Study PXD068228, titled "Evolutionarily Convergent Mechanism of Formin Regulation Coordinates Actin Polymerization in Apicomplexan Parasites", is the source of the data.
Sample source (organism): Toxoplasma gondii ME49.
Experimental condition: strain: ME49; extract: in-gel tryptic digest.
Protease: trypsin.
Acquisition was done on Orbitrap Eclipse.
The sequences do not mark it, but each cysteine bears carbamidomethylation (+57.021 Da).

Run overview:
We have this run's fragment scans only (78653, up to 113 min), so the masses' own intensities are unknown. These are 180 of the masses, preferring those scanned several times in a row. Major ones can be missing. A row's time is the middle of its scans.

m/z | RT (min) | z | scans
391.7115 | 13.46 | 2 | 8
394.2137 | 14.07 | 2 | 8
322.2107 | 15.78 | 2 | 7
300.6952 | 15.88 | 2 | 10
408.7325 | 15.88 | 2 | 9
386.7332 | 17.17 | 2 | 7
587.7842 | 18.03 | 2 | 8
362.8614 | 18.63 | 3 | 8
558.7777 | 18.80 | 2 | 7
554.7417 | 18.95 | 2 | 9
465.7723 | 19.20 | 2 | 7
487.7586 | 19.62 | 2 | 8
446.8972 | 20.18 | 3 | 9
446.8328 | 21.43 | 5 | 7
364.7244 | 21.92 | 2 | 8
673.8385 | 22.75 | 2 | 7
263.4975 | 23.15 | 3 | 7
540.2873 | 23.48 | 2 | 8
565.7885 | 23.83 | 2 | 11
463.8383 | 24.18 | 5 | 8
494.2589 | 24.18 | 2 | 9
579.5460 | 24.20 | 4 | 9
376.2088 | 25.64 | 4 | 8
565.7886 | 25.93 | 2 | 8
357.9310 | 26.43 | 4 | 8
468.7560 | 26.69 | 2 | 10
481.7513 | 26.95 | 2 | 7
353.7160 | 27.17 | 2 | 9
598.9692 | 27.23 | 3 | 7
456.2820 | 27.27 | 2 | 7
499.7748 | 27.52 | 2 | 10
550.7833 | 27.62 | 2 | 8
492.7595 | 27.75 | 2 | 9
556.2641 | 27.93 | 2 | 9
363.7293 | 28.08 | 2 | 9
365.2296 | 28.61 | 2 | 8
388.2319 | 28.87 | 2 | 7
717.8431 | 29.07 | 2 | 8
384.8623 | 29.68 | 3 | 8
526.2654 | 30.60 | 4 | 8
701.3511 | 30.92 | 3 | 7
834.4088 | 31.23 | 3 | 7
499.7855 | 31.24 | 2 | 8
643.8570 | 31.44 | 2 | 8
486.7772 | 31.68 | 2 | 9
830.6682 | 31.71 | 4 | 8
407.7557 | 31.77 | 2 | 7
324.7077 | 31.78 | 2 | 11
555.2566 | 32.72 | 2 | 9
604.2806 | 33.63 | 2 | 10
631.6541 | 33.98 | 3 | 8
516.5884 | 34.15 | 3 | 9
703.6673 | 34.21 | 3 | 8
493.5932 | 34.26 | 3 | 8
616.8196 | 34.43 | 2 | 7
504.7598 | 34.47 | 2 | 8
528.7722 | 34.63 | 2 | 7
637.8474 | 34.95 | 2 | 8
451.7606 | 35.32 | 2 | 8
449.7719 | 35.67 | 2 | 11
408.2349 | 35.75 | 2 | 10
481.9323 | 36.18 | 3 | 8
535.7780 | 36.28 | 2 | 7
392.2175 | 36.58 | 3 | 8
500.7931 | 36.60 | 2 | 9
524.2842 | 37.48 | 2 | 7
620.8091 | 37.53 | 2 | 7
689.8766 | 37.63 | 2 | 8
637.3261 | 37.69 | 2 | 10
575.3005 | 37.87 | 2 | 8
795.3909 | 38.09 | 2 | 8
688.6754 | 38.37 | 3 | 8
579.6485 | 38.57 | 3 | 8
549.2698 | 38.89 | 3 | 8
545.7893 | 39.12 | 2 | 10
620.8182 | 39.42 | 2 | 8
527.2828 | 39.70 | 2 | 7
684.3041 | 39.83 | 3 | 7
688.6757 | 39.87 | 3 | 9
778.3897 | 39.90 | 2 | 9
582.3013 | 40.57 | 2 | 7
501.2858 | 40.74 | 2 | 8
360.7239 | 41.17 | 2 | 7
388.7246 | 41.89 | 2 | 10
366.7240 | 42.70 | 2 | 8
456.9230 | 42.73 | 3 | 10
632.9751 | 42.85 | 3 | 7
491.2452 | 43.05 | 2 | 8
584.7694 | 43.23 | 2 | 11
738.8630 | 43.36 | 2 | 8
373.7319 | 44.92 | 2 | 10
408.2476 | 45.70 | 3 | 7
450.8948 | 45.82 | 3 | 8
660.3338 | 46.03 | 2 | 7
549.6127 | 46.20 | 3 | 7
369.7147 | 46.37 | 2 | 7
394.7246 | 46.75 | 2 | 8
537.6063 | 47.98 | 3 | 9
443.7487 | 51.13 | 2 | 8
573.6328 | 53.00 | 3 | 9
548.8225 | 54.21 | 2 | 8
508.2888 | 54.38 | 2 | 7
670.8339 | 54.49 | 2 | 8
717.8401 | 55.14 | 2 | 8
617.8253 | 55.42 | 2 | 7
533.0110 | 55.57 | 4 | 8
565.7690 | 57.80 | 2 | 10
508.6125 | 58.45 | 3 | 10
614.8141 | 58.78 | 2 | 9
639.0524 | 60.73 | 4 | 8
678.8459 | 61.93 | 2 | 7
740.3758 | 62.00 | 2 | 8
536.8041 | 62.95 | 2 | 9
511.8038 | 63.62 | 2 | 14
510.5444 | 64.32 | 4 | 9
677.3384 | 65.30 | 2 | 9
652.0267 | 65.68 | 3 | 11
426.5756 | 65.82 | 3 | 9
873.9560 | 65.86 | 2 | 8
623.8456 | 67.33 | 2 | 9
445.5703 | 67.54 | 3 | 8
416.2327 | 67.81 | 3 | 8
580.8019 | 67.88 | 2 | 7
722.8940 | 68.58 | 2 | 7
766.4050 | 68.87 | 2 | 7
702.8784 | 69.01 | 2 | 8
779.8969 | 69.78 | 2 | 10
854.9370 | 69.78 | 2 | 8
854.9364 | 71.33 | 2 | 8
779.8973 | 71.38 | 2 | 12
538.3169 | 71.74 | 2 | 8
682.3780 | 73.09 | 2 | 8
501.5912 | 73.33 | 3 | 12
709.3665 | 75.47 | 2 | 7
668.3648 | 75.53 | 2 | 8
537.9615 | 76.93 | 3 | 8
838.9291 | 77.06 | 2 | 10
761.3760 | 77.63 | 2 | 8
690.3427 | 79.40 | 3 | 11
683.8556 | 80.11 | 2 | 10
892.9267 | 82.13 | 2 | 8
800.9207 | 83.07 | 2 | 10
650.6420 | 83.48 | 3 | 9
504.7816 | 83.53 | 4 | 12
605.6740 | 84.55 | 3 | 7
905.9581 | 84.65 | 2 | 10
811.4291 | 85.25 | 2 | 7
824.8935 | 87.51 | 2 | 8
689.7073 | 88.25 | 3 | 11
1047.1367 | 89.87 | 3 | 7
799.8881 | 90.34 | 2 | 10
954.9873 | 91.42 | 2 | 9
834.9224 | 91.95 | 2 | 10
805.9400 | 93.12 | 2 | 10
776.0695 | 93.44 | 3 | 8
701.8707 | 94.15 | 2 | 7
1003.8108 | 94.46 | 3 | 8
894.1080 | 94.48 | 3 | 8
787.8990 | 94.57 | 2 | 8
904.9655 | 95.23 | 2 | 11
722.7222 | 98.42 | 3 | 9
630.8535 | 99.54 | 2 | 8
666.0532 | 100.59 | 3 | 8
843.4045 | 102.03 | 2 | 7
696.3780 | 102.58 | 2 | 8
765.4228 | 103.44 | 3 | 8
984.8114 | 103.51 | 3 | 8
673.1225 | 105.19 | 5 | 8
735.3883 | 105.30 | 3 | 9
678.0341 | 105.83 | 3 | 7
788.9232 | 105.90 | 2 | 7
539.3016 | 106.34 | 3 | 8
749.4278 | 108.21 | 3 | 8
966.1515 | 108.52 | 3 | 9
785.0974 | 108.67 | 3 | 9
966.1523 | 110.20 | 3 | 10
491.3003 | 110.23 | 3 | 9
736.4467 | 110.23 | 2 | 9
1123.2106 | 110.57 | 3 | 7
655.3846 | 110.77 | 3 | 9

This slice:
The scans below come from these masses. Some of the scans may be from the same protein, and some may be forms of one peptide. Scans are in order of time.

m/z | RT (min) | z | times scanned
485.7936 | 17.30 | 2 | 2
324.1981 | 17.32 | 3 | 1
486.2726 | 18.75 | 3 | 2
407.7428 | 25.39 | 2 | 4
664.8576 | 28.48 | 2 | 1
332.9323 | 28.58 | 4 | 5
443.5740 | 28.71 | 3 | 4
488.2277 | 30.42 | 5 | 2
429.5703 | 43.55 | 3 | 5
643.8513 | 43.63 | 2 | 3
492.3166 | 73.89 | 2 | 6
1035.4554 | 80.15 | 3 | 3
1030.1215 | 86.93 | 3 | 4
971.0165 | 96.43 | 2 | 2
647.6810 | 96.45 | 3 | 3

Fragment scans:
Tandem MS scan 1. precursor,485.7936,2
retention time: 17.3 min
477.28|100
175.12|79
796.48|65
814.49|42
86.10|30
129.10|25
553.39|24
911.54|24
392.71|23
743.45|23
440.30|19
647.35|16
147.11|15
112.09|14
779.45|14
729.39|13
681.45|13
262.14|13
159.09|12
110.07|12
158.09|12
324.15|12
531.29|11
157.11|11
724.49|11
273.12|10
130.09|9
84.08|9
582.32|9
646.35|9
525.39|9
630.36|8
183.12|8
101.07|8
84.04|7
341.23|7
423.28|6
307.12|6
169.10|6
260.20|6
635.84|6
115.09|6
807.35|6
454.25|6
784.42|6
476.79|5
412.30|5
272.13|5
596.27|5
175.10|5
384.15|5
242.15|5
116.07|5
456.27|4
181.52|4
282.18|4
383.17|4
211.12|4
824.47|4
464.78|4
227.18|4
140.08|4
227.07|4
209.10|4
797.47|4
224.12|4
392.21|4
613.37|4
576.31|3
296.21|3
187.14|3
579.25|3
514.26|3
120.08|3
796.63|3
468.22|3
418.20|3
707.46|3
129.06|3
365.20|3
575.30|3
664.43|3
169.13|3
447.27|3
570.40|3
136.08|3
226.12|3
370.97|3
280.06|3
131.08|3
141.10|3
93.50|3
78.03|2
Possible peptides:
1. RALVLQDR (confidence 0.99)
Fragment ions: {"84.04": "immonium Q-NH3", "86.10": "immonium L/I", "101.07": "immonium Q", "157.11": "y1-H2O", "158.09": "y1-NH3", "175.12": "y1", "211.12": "b2-NH3", "242.15": "internal LQ", "273.12": "y2-NH3", "341.23": "b3", "418.20": "y3", "423.28": "b4-NH3", "440.30": "b4", "476.79": "precursor-H2O²⁺", "477.28": "precursor-NH3²⁺", "514.26": "y4-NH3", "525.39": "a5", "531.29": "y4", "553.39": "b5", "630.36": "y5", "664.43": "b6-NH3", "681.45": "b6", "743.45": "y6", "779.45": "b7-NH3", "796.48": "b7", "797.47": "y7-NH3", "814.49": "y7"}

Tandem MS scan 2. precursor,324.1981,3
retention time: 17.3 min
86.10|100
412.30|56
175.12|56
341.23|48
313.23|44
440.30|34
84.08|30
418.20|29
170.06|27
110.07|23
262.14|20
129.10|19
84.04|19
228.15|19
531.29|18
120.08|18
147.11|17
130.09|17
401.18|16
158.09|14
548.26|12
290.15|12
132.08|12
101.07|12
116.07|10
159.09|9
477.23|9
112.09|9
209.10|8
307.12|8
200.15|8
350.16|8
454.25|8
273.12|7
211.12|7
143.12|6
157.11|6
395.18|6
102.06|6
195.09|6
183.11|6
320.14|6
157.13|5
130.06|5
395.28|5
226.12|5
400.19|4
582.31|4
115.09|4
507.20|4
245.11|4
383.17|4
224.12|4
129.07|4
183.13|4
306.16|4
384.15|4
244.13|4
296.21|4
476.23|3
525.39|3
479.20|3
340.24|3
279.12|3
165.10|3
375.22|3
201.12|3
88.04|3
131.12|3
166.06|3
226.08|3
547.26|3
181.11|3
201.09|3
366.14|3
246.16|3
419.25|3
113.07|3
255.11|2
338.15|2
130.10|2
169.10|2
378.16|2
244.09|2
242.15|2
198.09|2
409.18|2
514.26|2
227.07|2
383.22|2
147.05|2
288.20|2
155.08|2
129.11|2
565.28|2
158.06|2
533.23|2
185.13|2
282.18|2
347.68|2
The same neutral mass as scan 1, at another charge and at about the same time. The peaks in common include that scan's b3, b4, y1, y3 and y4.
Possible peptides:
1. RALVLQDR (confidence 0.99)
Fragment ions: {"84.04": "immonium Q-NH3", "86.10": "immonium L/I", "88.04": "immonium D", "101.07": "immonium Q", "112.09": "immonium R-NH3", "129.11": "a1", "157.11": "y1-H2O", "157.13": "internal AL-CO", "158.09": "y1-NH3", "175.12": "y1", "185.13": "internal AL", "200.15": "a2", "211.12": "b2-NH3", "228.15": "b2", "242.15": "internal LQ", "244.09": "internal QD", "273.12": "y2-NH3", "290.15": "y2", "313.23": "a3", "341.23": "b3", "400.19": "y3-H2O", "401.18": "y3-NH3", "412.30": "a4", "418.20": "y3", "440.30": "b4", "514.26": "y4-NH3", "531.29": "y4"}

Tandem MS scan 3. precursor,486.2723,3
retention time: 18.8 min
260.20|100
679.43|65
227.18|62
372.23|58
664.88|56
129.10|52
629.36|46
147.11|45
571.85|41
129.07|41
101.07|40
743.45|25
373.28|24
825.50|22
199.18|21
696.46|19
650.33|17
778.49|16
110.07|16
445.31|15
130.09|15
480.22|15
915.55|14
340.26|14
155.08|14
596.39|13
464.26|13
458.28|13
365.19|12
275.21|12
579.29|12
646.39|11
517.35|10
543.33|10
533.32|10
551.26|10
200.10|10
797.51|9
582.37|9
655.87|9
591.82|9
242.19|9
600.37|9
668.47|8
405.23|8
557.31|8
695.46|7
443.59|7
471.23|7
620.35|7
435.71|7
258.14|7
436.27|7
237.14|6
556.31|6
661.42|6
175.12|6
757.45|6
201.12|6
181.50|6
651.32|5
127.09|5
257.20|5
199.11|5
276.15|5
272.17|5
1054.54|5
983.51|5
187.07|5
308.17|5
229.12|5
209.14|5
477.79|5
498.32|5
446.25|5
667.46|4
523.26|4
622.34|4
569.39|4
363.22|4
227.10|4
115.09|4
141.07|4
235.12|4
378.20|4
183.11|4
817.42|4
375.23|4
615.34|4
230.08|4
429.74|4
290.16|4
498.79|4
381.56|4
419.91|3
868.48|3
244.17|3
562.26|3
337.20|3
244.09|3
Possible peptides:
1. GAADGGLHVPHGIKK (confidence 0.99)
Fragment ions: {"101.07": "a2", "110.07": "immonium H", "129.07": "b2", "129.10": "y1-H2O", "130.09": "y1-NH3", "147.11": "y1", "200.10": "b3", "230.08": "internal DGG", "244.09": "internal ADG", "257.20": "y2-H2O", "275.21": "y2", "308.17": "internal GLH", "365.19": "internal GGLH", "405.23": "internal PHGI", "419.91": "y12³⁺", "436.27": "internal HGIK", "443.59": "y13³⁺", "445.31": "y4", "458.28": "y8²⁺", "533.32": "internal PHGIK", "543.33": "y10²⁺", "571.85": "y11²⁺", "582.37": "y5", "620.35": "y12-H2O²⁺", "629.36": "y12²⁺", "655.87": "y13-H2O²⁺", "664.88": "y13²⁺", "679.43": "y6", "778.49": "y7", "915.55": "y8"}

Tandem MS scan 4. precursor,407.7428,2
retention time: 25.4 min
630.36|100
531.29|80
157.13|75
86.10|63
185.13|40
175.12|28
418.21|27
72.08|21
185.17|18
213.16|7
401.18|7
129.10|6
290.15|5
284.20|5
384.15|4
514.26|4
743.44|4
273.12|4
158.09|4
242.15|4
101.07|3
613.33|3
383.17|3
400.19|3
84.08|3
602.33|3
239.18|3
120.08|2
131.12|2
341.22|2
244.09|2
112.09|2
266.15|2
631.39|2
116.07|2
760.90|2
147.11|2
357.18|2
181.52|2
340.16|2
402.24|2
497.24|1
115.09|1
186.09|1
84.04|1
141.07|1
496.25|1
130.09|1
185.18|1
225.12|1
Against scan 2, this peptide measures about 156.10 Da lighter. The peaks in common include that scan's y1, y2, y3 and y4. Shifted by that mass: that scan's b3 to 185.13 (b2 here), b4 to 284.20 (b3 here).
Possible peptides:
1. ALVLQDR (confidence 0.99)
Fragment ions: {"72.08": "immonium V", "84.04": "immonium Q-NH3", "86.10": "immonium L/I", "101.07": "immonium Q", "112.09": "immonium R-NH3", "157.13": "a2", "158.09": "y1-NH3", "175.12": "y1", "185.13": "b2", "185.17": "internal LV-CO", "213.16": "internal LV", "242.15": "internal LQ", "244.09": "internal QD", "266.15": "y4²⁺", "273.12": "y2-NH3", "284.20": "b3", "290.15": "y2", "341.22": "internal VLQ", "357.18": "internal LQD", "400.19": "y3-H2O", "401.18": "y3-NH3", "418.21": "y3", "514.26": "y4-NH3", "531.29": "y4", "613.33": "y5-NH3", "630.36": "y5", "743.44": "y6"}

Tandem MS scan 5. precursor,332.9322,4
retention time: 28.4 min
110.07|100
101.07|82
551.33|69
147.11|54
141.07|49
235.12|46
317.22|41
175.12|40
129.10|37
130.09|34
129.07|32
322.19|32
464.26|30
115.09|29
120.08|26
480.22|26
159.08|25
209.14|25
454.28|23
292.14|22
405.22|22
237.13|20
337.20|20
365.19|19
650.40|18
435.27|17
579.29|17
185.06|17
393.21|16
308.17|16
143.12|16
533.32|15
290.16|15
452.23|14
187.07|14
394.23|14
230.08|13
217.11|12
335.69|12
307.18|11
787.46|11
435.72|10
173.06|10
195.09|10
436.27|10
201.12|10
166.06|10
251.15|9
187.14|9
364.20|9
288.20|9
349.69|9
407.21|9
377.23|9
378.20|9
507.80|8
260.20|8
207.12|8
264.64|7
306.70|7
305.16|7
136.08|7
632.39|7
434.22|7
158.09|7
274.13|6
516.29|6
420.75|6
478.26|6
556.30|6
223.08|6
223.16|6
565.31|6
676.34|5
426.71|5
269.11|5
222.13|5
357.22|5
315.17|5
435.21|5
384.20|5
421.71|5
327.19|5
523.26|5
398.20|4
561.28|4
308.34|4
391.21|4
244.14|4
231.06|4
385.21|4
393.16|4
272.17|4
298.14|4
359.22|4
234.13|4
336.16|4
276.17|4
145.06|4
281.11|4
Relative to scan 3, this peptide measures about 128.10 Da lighter. Shared peaks include that scan's b2 and y1. Shifted by that mass: scan 3's y4 to 317.22 (y3 here), y5 to 454.28 (y4 here), y6 to 551.33 (y5 here), y7 to 650.40 (y6 here), y8 to 787.46 (y7 here).
Possible peptides:
1. GAADGGLHVPHGIK (confidence 0.99)
Fragment ions: {"101.07": "a2", "110.07": "immonium H", "129.07": "b2", "129.10": "y1-H2O", "130.09": "y1-NH3", "147.11": "y1", "230.08": "internal DGG", "260.20": "y2", "276.17": "y5²⁺", "292.14": "internal PHG", "308.17": "internal GLH", "317.22": "y3", "365.19": "internal GGLH", "391.21": "internal VPHG", "394.23": "y7²⁺", "405.22": "internal PHGI", "436.27": "y4-H2O", "454.28": "y4", "507.80": "y10²⁺", "551.33": "y5", "556.30": "y11-H2O²⁺", "565.31": "y11²⁺", "650.40": "y6", "787.46": "y7"}

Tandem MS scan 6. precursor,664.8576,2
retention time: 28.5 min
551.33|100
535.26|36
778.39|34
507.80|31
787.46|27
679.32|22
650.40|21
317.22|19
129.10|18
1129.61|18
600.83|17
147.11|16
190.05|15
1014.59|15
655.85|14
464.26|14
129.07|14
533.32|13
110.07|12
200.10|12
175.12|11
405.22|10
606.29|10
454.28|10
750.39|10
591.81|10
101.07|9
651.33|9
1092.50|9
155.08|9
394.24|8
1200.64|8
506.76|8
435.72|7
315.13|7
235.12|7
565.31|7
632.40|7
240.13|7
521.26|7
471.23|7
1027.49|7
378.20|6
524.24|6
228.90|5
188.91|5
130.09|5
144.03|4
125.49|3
Same neutral mass as scan 5, in a different charge state and at about the same time. Recurring here: scan 5's y3, y4, y5, y6, y7, y7²⁺, y10²⁺ and y11²⁺.
Possible peptides:
1. GAADGGLHVPHGIK (confidence 0.99)
Fragment ions: {"101.07": "a2", "110.07": "immonium H", "129.07": "b2", "129.10": "y1-H2O", "130.09": "y1-NH3", "147.11": "y1", "200.10": "b3", "235.12": "internal PH", "315.13": "b4", "317.22": "y3", "394.24": "y7²⁺", "405.22": "internal PHGI", "454.28": "y4", "506.76": "b11²⁺", "507.80": "y10²⁺", "524.24": "b7-H2O", "535.26": "b12²⁺", "551.33": "y5", "565.31": "y11²⁺", "591.81": "b13²⁺", "600.83": "y12²⁺", "650.40": "y6", "655.85": "precursor-H2O²⁺", "679.32": "b8", "750.39": "a9", "778.39": "b9", "787.46": "y7", "1014.59": "y10", "1129.61": "y11", "1200.64": "y12"}

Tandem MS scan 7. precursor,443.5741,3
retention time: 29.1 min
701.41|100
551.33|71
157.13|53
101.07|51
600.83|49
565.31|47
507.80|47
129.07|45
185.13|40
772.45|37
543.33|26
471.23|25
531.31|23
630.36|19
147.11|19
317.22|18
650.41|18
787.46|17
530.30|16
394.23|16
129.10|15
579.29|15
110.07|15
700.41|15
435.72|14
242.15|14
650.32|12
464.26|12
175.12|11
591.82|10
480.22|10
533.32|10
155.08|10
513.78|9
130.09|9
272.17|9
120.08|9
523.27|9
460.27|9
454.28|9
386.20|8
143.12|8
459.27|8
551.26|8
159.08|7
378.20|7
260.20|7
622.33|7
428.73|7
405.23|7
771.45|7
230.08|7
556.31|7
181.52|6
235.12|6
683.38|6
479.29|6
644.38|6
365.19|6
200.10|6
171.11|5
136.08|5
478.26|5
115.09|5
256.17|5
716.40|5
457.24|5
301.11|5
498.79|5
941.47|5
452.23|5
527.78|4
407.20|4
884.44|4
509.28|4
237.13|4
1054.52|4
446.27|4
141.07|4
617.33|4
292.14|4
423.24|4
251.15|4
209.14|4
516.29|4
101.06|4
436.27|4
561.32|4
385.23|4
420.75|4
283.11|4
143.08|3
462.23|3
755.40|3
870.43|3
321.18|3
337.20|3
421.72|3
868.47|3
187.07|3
The same neutral mass as scan 6, in a different charge state. Recurring here: that scan's y4, y5, y6, y7, y7²⁺, y10²⁺, y11²⁺ and y12²⁺.
Possible peptides:
1. GAADGGLHVPHGIK (confidence 0.99)
Fragment ions: {"101.07": "a2", "110.07": "immonium H", "129.07": "b2", "129.10": "y1-H2O", "130.09": "y1-NH3", "147.11": "y1", "200.10": "b3", "230.08": "internal DGG", "260.20": "y2", "292.14": "internal PHG", "301.11": "internal ADGG", "317.22": "y3", "365.19": "internal GGLH", "394.23": "y7²⁺", "405.23": "internal PHGI", "436.27": "y4-H2O", "454.28": "y4", "479.29": "y9²⁺", "507.80": "y10²⁺", "551.33": "y5", "556.31": "y11-H2O²⁺", "565.31": "y11²⁺", "591.82": "y12-H2O²⁺", "600.83": "y12²⁺", "650.41": "y6", "787.46": "y7"}
Likely interfering peptide: ALASPSALR/2 at m/z 443.26, with y1 175.12, b2 185.13, b3 256.17, y4 446.27, y5 543.33, y6 630.36

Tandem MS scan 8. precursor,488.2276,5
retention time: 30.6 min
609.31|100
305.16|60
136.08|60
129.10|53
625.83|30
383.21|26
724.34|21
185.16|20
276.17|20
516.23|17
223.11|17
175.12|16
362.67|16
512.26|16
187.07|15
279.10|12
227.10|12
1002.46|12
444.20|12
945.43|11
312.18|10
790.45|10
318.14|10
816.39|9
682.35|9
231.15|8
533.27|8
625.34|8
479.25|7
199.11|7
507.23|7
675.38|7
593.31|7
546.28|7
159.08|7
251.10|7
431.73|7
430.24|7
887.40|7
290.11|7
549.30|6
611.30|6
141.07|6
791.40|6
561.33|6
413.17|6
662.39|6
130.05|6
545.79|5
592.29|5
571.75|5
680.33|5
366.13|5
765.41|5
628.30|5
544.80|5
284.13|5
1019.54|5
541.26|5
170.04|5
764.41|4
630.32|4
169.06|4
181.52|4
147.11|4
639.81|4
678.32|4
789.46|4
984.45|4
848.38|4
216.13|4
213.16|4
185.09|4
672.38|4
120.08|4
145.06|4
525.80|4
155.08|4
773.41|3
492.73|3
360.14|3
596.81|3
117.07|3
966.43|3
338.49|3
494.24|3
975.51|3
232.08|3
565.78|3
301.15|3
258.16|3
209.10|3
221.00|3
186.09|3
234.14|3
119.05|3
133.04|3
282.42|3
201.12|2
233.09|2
Possible peptides:
1. KFPGYSKPEGEGEGSYDPEAHR (confidence 0.99)
Fragment ions: {"117.07": "internal GS-CO", "120.08": "immonium F", "136.08": "immonium Y", "145.06": "internal GS", "155.08": "internal PG", "159.08": "internal EG-CO", "169.06": "internal EG-H2O", "175.12": "y1", "187.07": "internal EG", "199.11": "internal PE-CO", "209.10": "internal AH", "216.13": "internal SK", "223.11": "internal YS-CO", "227.10": "internal PE", "233.09": "internal YS-H2O", "251.10": "internal YS", "258.16": "b2-H2O", "276.17": "b2", "279.10": "internal YD", "284.13": "internal PEG", "305.16": "y5²⁺", "312.18": "y2", "318.14": "internal PGY", "362.67": "y6²⁺", "366.13": "internal SYD", "383.21": "y3", "413.17": "internal PEGE", "430.24": "b4", "444.20": "y7²⁺", "494.24": "y4-H2O", "507.23": "y9-H2O²⁺", "512.26": "y4", "516.23": "y9²⁺", "533.27": "internal PGYSK", "546.28": "b10²⁺", "571.75": "y10-H2O²⁺", "592.29": "y5-NH3", "593.31": "b5", "609.31": "y5", "724.34": "y6", "791.40": "b7-NH3", "848.38": "b16-H2O²⁺", "887.40": "y7"}

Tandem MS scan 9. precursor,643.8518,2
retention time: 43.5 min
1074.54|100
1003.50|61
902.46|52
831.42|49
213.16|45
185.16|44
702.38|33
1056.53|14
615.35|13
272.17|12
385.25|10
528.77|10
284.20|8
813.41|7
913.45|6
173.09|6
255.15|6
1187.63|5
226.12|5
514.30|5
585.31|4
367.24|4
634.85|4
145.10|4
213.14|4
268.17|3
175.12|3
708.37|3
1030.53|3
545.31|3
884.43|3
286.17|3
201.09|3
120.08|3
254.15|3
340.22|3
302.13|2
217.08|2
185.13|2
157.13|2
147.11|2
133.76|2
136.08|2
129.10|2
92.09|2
Possible peptides:
1. VLATAESTELPR (confidence 0.99)
Fragment ions: {"145.10": "internal AT-CO", "157.13": "internal LA-CO", "173.09": "internal AT", "175.12": "y1", "185.13": "internal LA", "185.16": "a2", "201.09": "internal AE", "213.16": "b2", "217.08": "internal ES", "255.15": "y2-NH3", "268.17": "internal LAT-H2O", "272.17": "y2", "284.20": "b3", "286.17": "internal LAT", "302.13": "internal TAE", "367.24": "b4-H2O", "385.25": "y3", "514.30": "y4", "528.77": "y10-H2O²⁺", "585.31": "y11-H2O²⁺", "615.35": "y5", "634.85": "precursor-H2O²⁺", "702.38": "y6", "813.41": "y7-H2O", "831.42": "y7", "884.43": "b9-H2O", "1003.50": "y9", "1056.53": "y10-H2O", "1074.54": "y10", "1187.63": "y11"}

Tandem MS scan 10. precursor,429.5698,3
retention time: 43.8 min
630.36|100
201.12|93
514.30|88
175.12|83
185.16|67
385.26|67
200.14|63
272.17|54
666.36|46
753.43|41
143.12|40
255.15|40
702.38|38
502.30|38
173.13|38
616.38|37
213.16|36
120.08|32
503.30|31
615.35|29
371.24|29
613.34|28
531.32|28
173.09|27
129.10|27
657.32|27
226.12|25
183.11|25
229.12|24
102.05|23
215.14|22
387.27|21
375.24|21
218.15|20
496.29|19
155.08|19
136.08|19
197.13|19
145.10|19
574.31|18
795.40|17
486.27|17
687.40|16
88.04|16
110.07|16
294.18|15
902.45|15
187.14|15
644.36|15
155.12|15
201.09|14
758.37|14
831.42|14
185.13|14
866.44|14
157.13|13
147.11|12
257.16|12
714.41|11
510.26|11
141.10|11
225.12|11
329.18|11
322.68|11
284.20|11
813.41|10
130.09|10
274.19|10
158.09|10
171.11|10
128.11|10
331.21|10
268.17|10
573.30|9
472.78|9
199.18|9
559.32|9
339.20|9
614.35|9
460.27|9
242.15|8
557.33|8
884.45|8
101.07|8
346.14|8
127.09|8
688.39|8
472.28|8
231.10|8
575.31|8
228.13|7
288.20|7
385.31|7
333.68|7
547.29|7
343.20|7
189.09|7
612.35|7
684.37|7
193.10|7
Same neutral mass as scan 9, at another charge and at about the same time. Shared peaks include that scan's b3, y1, y2, y3, y4, y5, y6 and y7.
Possible peptides:
1. VLATAESTELPR (confidence 0.99)
Fragment ions: {"102.05": "immonium E", "158.09": "y1-NH3", "175.12": "y1", "185.16": "a2", "213.16": "b2", "255.15": "y2-NH3", "272.17": "y2", "284.20": "b3", "385.26": "y3", "496.29": "y4-H2O", "514.30": "y4", "615.35": "y5", "684.37": "y6-H2O", "702.38": "y6", "813.41": "y7-H2O", "831.42": "y7", "902.45": "b9"}

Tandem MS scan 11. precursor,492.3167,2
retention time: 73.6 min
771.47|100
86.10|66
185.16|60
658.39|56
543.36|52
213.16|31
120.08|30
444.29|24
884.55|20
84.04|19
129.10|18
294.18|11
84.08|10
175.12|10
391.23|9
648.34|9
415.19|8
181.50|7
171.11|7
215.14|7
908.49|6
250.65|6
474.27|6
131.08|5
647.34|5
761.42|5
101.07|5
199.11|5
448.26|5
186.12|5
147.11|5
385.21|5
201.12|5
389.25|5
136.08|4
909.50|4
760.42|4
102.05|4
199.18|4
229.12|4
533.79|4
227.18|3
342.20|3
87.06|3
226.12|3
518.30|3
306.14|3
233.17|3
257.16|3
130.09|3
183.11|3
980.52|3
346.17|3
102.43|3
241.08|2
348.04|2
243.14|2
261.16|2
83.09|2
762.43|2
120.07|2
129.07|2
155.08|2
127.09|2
Possible peptides:
1. VLLDVGIVR (confidence 0.99)
Fragment ions: {"86.10": "immonium L/I", "171.11": "internal GI", "175.12": "y1", "185.16": "a2", "199.18": "internal LL-CO", "201.12": "internal LD-CO", "213.16": "b2", "227.18": "internal LL", "229.12": "internal LD", "257.16": "y2-NH3", "342.20": "internal LLD", "385.21": "internal LDVG", "444.29": "y4", "543.36": "y5", "658.39": "y6", "771.47": "y7", "884.55": "y8"}
Likely interfering peptide: GKNDLQELSAFLEENKK/4 at m/z 491.51, with y1 147.11, b2 186.12, y3 389.25, b4 415.19, y4 518.30, y5 647.34, y6 760.42

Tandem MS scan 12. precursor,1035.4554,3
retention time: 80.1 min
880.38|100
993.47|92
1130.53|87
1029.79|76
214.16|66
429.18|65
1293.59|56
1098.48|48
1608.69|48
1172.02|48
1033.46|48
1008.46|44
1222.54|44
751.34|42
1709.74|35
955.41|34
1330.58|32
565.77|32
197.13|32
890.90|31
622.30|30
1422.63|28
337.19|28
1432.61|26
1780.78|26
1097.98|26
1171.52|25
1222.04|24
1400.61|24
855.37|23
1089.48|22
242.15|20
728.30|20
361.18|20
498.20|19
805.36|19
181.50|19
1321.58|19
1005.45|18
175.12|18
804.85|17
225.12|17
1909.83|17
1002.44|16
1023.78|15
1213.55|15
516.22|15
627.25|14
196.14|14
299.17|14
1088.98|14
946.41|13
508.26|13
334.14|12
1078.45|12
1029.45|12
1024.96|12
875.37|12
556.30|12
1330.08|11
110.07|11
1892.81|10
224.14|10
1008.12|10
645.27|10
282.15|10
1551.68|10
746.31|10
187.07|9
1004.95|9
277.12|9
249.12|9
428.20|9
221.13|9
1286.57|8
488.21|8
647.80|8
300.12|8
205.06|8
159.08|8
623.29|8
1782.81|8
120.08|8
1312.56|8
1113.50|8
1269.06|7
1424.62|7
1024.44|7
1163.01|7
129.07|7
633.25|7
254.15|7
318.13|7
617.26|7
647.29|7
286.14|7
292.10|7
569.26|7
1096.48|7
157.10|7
Possible peptides:
1. QLGM(ox)SETFEGVEATGEEYHIEENFGER (confidence 0.99)
Fragment ions: {"110.07": "immonium H", "120.08": "immonium F", "157.10": "internal GV", "159.08": "internal TG", "175.12": "y1", "187.07": "internal EG", "205.06": "internal GM(ox)", "214.16": "a2", "221.13": "internal TF-CO", "224.14": "b2-H2O", "225.12": "b2-NH3", "242.15": "b2", "249.12": "internal TF", "277.12": "internal FE", "282.15": "b3-NH3", "286.14": "internal EGV", "292.10": "internal GM(ox)S", "299.17": "b3", "300.12": "internal SET-H2O", "318.13": "internal SET", "334.14": "internal FEG", "361.18": "y3", "428.20": "b4-H2O", "429.18": "b4-NH3", "508.26": "y4", "565.77": "y9²⁺", "622.30": "y5", "647.29": "y10²⁺", "647.80": "y10²⁺+i", "746.31": "b7-NH3", "751.34": "y6", "804.85": "y13²⁺", "805.36": "y13²⁺+i", "855.37": "y14²⁺", "880.38": "y7", "890.90": "y15²⁺", "946.41": "y16-H2O²⁺", "955.41": "y16²⁺", "993.47": "y8", "1004.95": "y17²⁺", "1005.45": "y17²⁺+i", "1024.96": "y18-NH3²⁺", "1029.45": "precursor-H2O³⁺", "1029.79": "precursor-NH3³⁺", "1033.46": "y18²⁺", "1078.45": "b10-H2O", "1088.98": "y19-H2O²⁺", "1089.48": "y19-NH3²⁺", "1096.48": "b10", "1097.98": "y19²⁺", "1098.48": "y19²⁺+i", "1113.50": "y9-NH3", "1130.53": "y9", "1163.01": "y20-NH3²⁺", "1171.52": "y20²⁺", "1172.02": "y20²⁺+i", "1222.04": "y21²⁺", "1222.54": "y21²⁺+i", "1286.57": "y22²⁺", "1293.59": "y10", "1321.58": "y23-NH3²⁺", "1330.08": "y23²⁺", "1330.58": "y23²⁺+i", "1422.63": "y11", "1551.68": "y12", "1608.69": "y13", "1709.74": "y14", "1780.78": "y15", "1892.81": "y16-NH3", "1909.83": "y16"}

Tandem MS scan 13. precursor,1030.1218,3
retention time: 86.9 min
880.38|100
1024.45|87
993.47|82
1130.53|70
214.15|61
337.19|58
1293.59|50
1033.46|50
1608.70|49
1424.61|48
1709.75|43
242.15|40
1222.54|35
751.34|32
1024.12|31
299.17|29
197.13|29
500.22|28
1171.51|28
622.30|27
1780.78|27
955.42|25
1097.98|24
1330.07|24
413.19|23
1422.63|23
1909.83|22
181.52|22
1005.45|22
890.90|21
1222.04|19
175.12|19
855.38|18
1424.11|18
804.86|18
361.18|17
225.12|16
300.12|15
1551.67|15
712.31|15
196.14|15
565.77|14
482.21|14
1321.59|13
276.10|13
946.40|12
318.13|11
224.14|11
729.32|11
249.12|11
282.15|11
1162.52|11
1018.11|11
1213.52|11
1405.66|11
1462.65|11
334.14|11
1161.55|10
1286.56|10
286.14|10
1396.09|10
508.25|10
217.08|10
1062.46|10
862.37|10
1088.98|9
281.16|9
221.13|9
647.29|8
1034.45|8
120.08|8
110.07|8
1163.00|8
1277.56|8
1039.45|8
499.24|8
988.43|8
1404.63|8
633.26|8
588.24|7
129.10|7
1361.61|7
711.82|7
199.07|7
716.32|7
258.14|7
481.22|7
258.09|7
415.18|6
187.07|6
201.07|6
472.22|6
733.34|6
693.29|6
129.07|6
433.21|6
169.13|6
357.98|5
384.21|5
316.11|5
Relative to scan 12, this peptide measures about 16.00 Da lighter. Shared peaks include that scan's y16, y16²⁺, y18²⁺, y19²⁺, y20²⁺, y21²⁺, y22²⁺ and y23²⁺.
Possible peptides:
1. QLGMSETFEGVEATGEEYHIEENFGER (confidence 0.99)
Fragment ions: {"110.07": "immonium H", "120.08": "immonium F", "175.12": "y1", "187.07": "internal EG", "199.07": "internal SE-H2O", "214.15": "a2", "217.08": "internal SE", "221.13": "internal TF-CO", "224.14": "b2-H2O", "225.12": "b2-NH3", "242.15": "b2", "249.12": "internal TF", "258.09": "internal GMS-H2O", "276.10": "internal GMS", "281.16": "b3-H2O", "282.15": "b3-NH3", "286.14": "internal EGV", "299.17": "b3", "300.12": "internal SET-H2O", "316.11": "internal GEE", "318.13": "internal SET", "334.14": "internal FEG", "361.18": "y3", "413.19": "b4-NH3", "415.18": "internal EGVE", "433.21": "internal FEGV", "499.24": "b5-H2O", "500.22": "b5-NH3", "508.25": "y4", "565.77": "y9²⁺", "622.30": "y5", "647.29": "y10²⁺", "711.82": "y11²⁺", "729.32": "b7-H2O", "733.34": "y6-H2O", "751.34": "y6", "804.86": "y13²⁺", "855.38": "y14²⁺", "862.37": "y7-H2O", "880.38": "y7", "890.90": "y15²⁺", "946.40": "y16-H2O²⁺", "955.42": "y16²⁺", "993.47": "y8", "1005.45": "b9-H2O", "1024.12": "precursor-H2O³⁺", "1024.45": "precursor-NH3³⁺", "1033.46": "y18²⁺", "1039.45": "b19-H2O²⁺", "1062.46": "b10-H2O", "1088.98": "y19-H2O²⁺", "1097.98": "y19²⁺", "1130.53": "y9", "1162.52": "b11-NH3", "1163.00": "y20-NH3²⁺", "1171.51": "y20²⁺", "1213.52": "y21-NH3²⁺", "1222.04": "y21²⁺", "1222.54": "y21²⁺+i", "1277.56": "y22-H2O²⁺", "1286.56": "y22²⁺", "1293.59": "y10", "1330.07": "y23²⁺", "1361.61": "b13-H2O", "1404.63": "y11-H2O", "1422.63": "y11", "1424.11": "y25²⁺", "1424.61": "y25²⁺+i", "1462.65": "b14-H2O", "1551.67": "y12", "1608.70": "y13", "1709.75": "y14", "1780.78": "y15", "1909.83": "y16"}

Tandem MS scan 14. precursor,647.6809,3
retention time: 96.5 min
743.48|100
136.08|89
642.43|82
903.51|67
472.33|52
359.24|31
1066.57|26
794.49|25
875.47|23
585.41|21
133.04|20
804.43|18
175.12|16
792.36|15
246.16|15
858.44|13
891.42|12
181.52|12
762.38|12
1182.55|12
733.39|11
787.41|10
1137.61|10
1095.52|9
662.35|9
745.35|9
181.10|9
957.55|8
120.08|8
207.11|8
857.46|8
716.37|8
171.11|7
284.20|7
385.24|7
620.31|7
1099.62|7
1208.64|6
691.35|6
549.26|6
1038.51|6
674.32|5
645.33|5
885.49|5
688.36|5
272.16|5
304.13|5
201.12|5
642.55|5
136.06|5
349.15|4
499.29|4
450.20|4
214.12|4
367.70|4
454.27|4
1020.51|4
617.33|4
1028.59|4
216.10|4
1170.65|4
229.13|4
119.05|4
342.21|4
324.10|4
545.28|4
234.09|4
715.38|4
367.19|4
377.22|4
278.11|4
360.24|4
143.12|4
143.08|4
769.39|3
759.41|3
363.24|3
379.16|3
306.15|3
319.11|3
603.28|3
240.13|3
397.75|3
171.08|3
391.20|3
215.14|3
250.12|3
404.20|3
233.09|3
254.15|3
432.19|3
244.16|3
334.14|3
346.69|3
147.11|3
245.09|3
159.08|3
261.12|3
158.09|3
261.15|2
Possible peptides:
1. IGLTNYAAAYCTGLLLAR (confidence 0.99)
Fragment ions: {"133.04": "immonium C(cam)", "136.08": "immonium Y", "143.08": "internal AA", "143.12": "a2", "158.09": "y1-NH3", "159.08": "internal TG", "171.11": "b2", "175.12": "y1", "214.12": "internal AAA", "215.14": "internal LT", "216.10": "internal TN", "229.13": "y2-NH3", "246.16": "y2", "250.12": "internal NY-CO", "254.15": "internal GLT-H2O", "272.16": "internal GLT", "278.11": "internal NY", "284.20": "b3", "306.15": "internal YAA", "319.11": "internal CTG", "324.10": "internal YC", "342.21": "y3-NH3", "349.15": "internal NYA", "359.24": "y3", "363.24": "y7-H2O²⁺", "379.16": "internal TNY", "385.24": "b4", "450.20": "internal TNYA", "472.33": "y4", "499.29": "b5", "585.41": "y5", "642.43": "y6", "645.33": "b6-NH3", "662.35": "b6", "715.38": "b7-H2O", "716.37": "b7-NH3", "733.39": "b7", "743.48": "y7", "804.43": "b8", "857.46": "b9-H2O", "858.44": "b9-NH3", "875.47": "b9", "903.51": "y8", "1020.51": "b10-H2O", "1066.57": "y9", "1137.61": "y10", "1208.64": "y11"}

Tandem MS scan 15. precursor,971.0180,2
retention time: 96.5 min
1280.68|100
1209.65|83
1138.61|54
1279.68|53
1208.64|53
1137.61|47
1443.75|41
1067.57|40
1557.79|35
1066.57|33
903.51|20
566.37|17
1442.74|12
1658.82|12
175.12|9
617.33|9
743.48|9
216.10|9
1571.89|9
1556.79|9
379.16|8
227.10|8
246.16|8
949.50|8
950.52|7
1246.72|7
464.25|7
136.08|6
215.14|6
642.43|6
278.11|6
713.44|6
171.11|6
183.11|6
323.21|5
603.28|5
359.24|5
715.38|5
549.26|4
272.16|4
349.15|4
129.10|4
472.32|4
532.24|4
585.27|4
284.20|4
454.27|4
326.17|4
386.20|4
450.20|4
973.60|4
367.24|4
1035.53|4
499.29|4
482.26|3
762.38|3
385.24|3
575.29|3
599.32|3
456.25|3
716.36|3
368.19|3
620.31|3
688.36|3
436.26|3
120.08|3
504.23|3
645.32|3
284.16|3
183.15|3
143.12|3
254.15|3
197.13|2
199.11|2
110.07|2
Same neutral mass as scan 14, in a different charge state and at about the same time. Shared peaks include that scan's y3, y4, y6, y7, y8, y9, y10 and y11.
Possible peptides:
1. IGLTNYAAAYCTGLLLAR (confidence 0.99)
Fragment ions: {"136.08": "immonium Y", "143.12": "a2", "171.11": "b2", "175.12": "y1", "246.16": "y2", "254.15": "internal GLT-H2O", "272.16": "internal GLT", "284.20": "b3", "349.15": "internal NYA", "359.24": "y3", "367.24": "b4-H2O", "379.16": "internal TNY", "385.24": "b4", "386.20": "internal GLTN", "450.20": "internal TNYA", "472.32": "y4", "482.26": "b5-NH3", "499.29": "b5", "642.43": "y6", "645.32": "b6-NH3", "715.38": "b7-H2O", "716.36": "b7-NH3", "743.48": "y7", "903.51": "y8", "1066.57": "y9", "1067.57": "y9+i", "1137.61": "y10", "1138.61": "y10+i", "1208.64": "y11", "1279.68": "y12", "1442.74": "y13", "1556.79": "y14"}

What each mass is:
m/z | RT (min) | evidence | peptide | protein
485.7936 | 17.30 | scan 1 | RALVLQDR | RPL5
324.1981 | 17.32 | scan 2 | RALVLQDR | RPL5
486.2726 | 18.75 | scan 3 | GAADGGLHVPHGIKK | RPL5
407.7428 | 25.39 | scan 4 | ALVLQDR | RPL5
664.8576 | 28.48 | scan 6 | GAADGGLHVPHGIK | RPL5
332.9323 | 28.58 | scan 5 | GAADGGLHVPHGIK | RPL5
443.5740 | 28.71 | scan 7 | GAADGGLHVPHGIK | RPL5
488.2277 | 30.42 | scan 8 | KFPGYSKPEGEGEGSYDPEAHR | RPL5
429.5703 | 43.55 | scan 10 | VLATAESTELPR | RPL5
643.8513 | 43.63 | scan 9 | VLATAESTELPR | RPL5
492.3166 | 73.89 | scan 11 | VLLDVGIVR | RPL5
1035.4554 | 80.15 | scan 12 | QLGM(ox)SETFEGVEATGEEYHIEENFGER | RPL5
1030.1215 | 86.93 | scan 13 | QLGMSETFEGVEATGEEYHIEENFGER | RPL5
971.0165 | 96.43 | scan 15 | IGLTNYAAAYCTGLLLAR | RPL5
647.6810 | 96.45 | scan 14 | IGLTNYAAAYCTGLLLAR | RPL5

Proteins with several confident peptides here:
- Scans 1, 2, 3, 4, 5, 6, 7, 8, 9, 10, 11, 12, 13, 14 and 15: 9 peptides of Ribosomal protein RPL5 (RPL5, A0A125YYH8). These scans cover residues 34-41, 74-85, 90-107, 112-138, 143-151 and 164-199 of its 310 residues.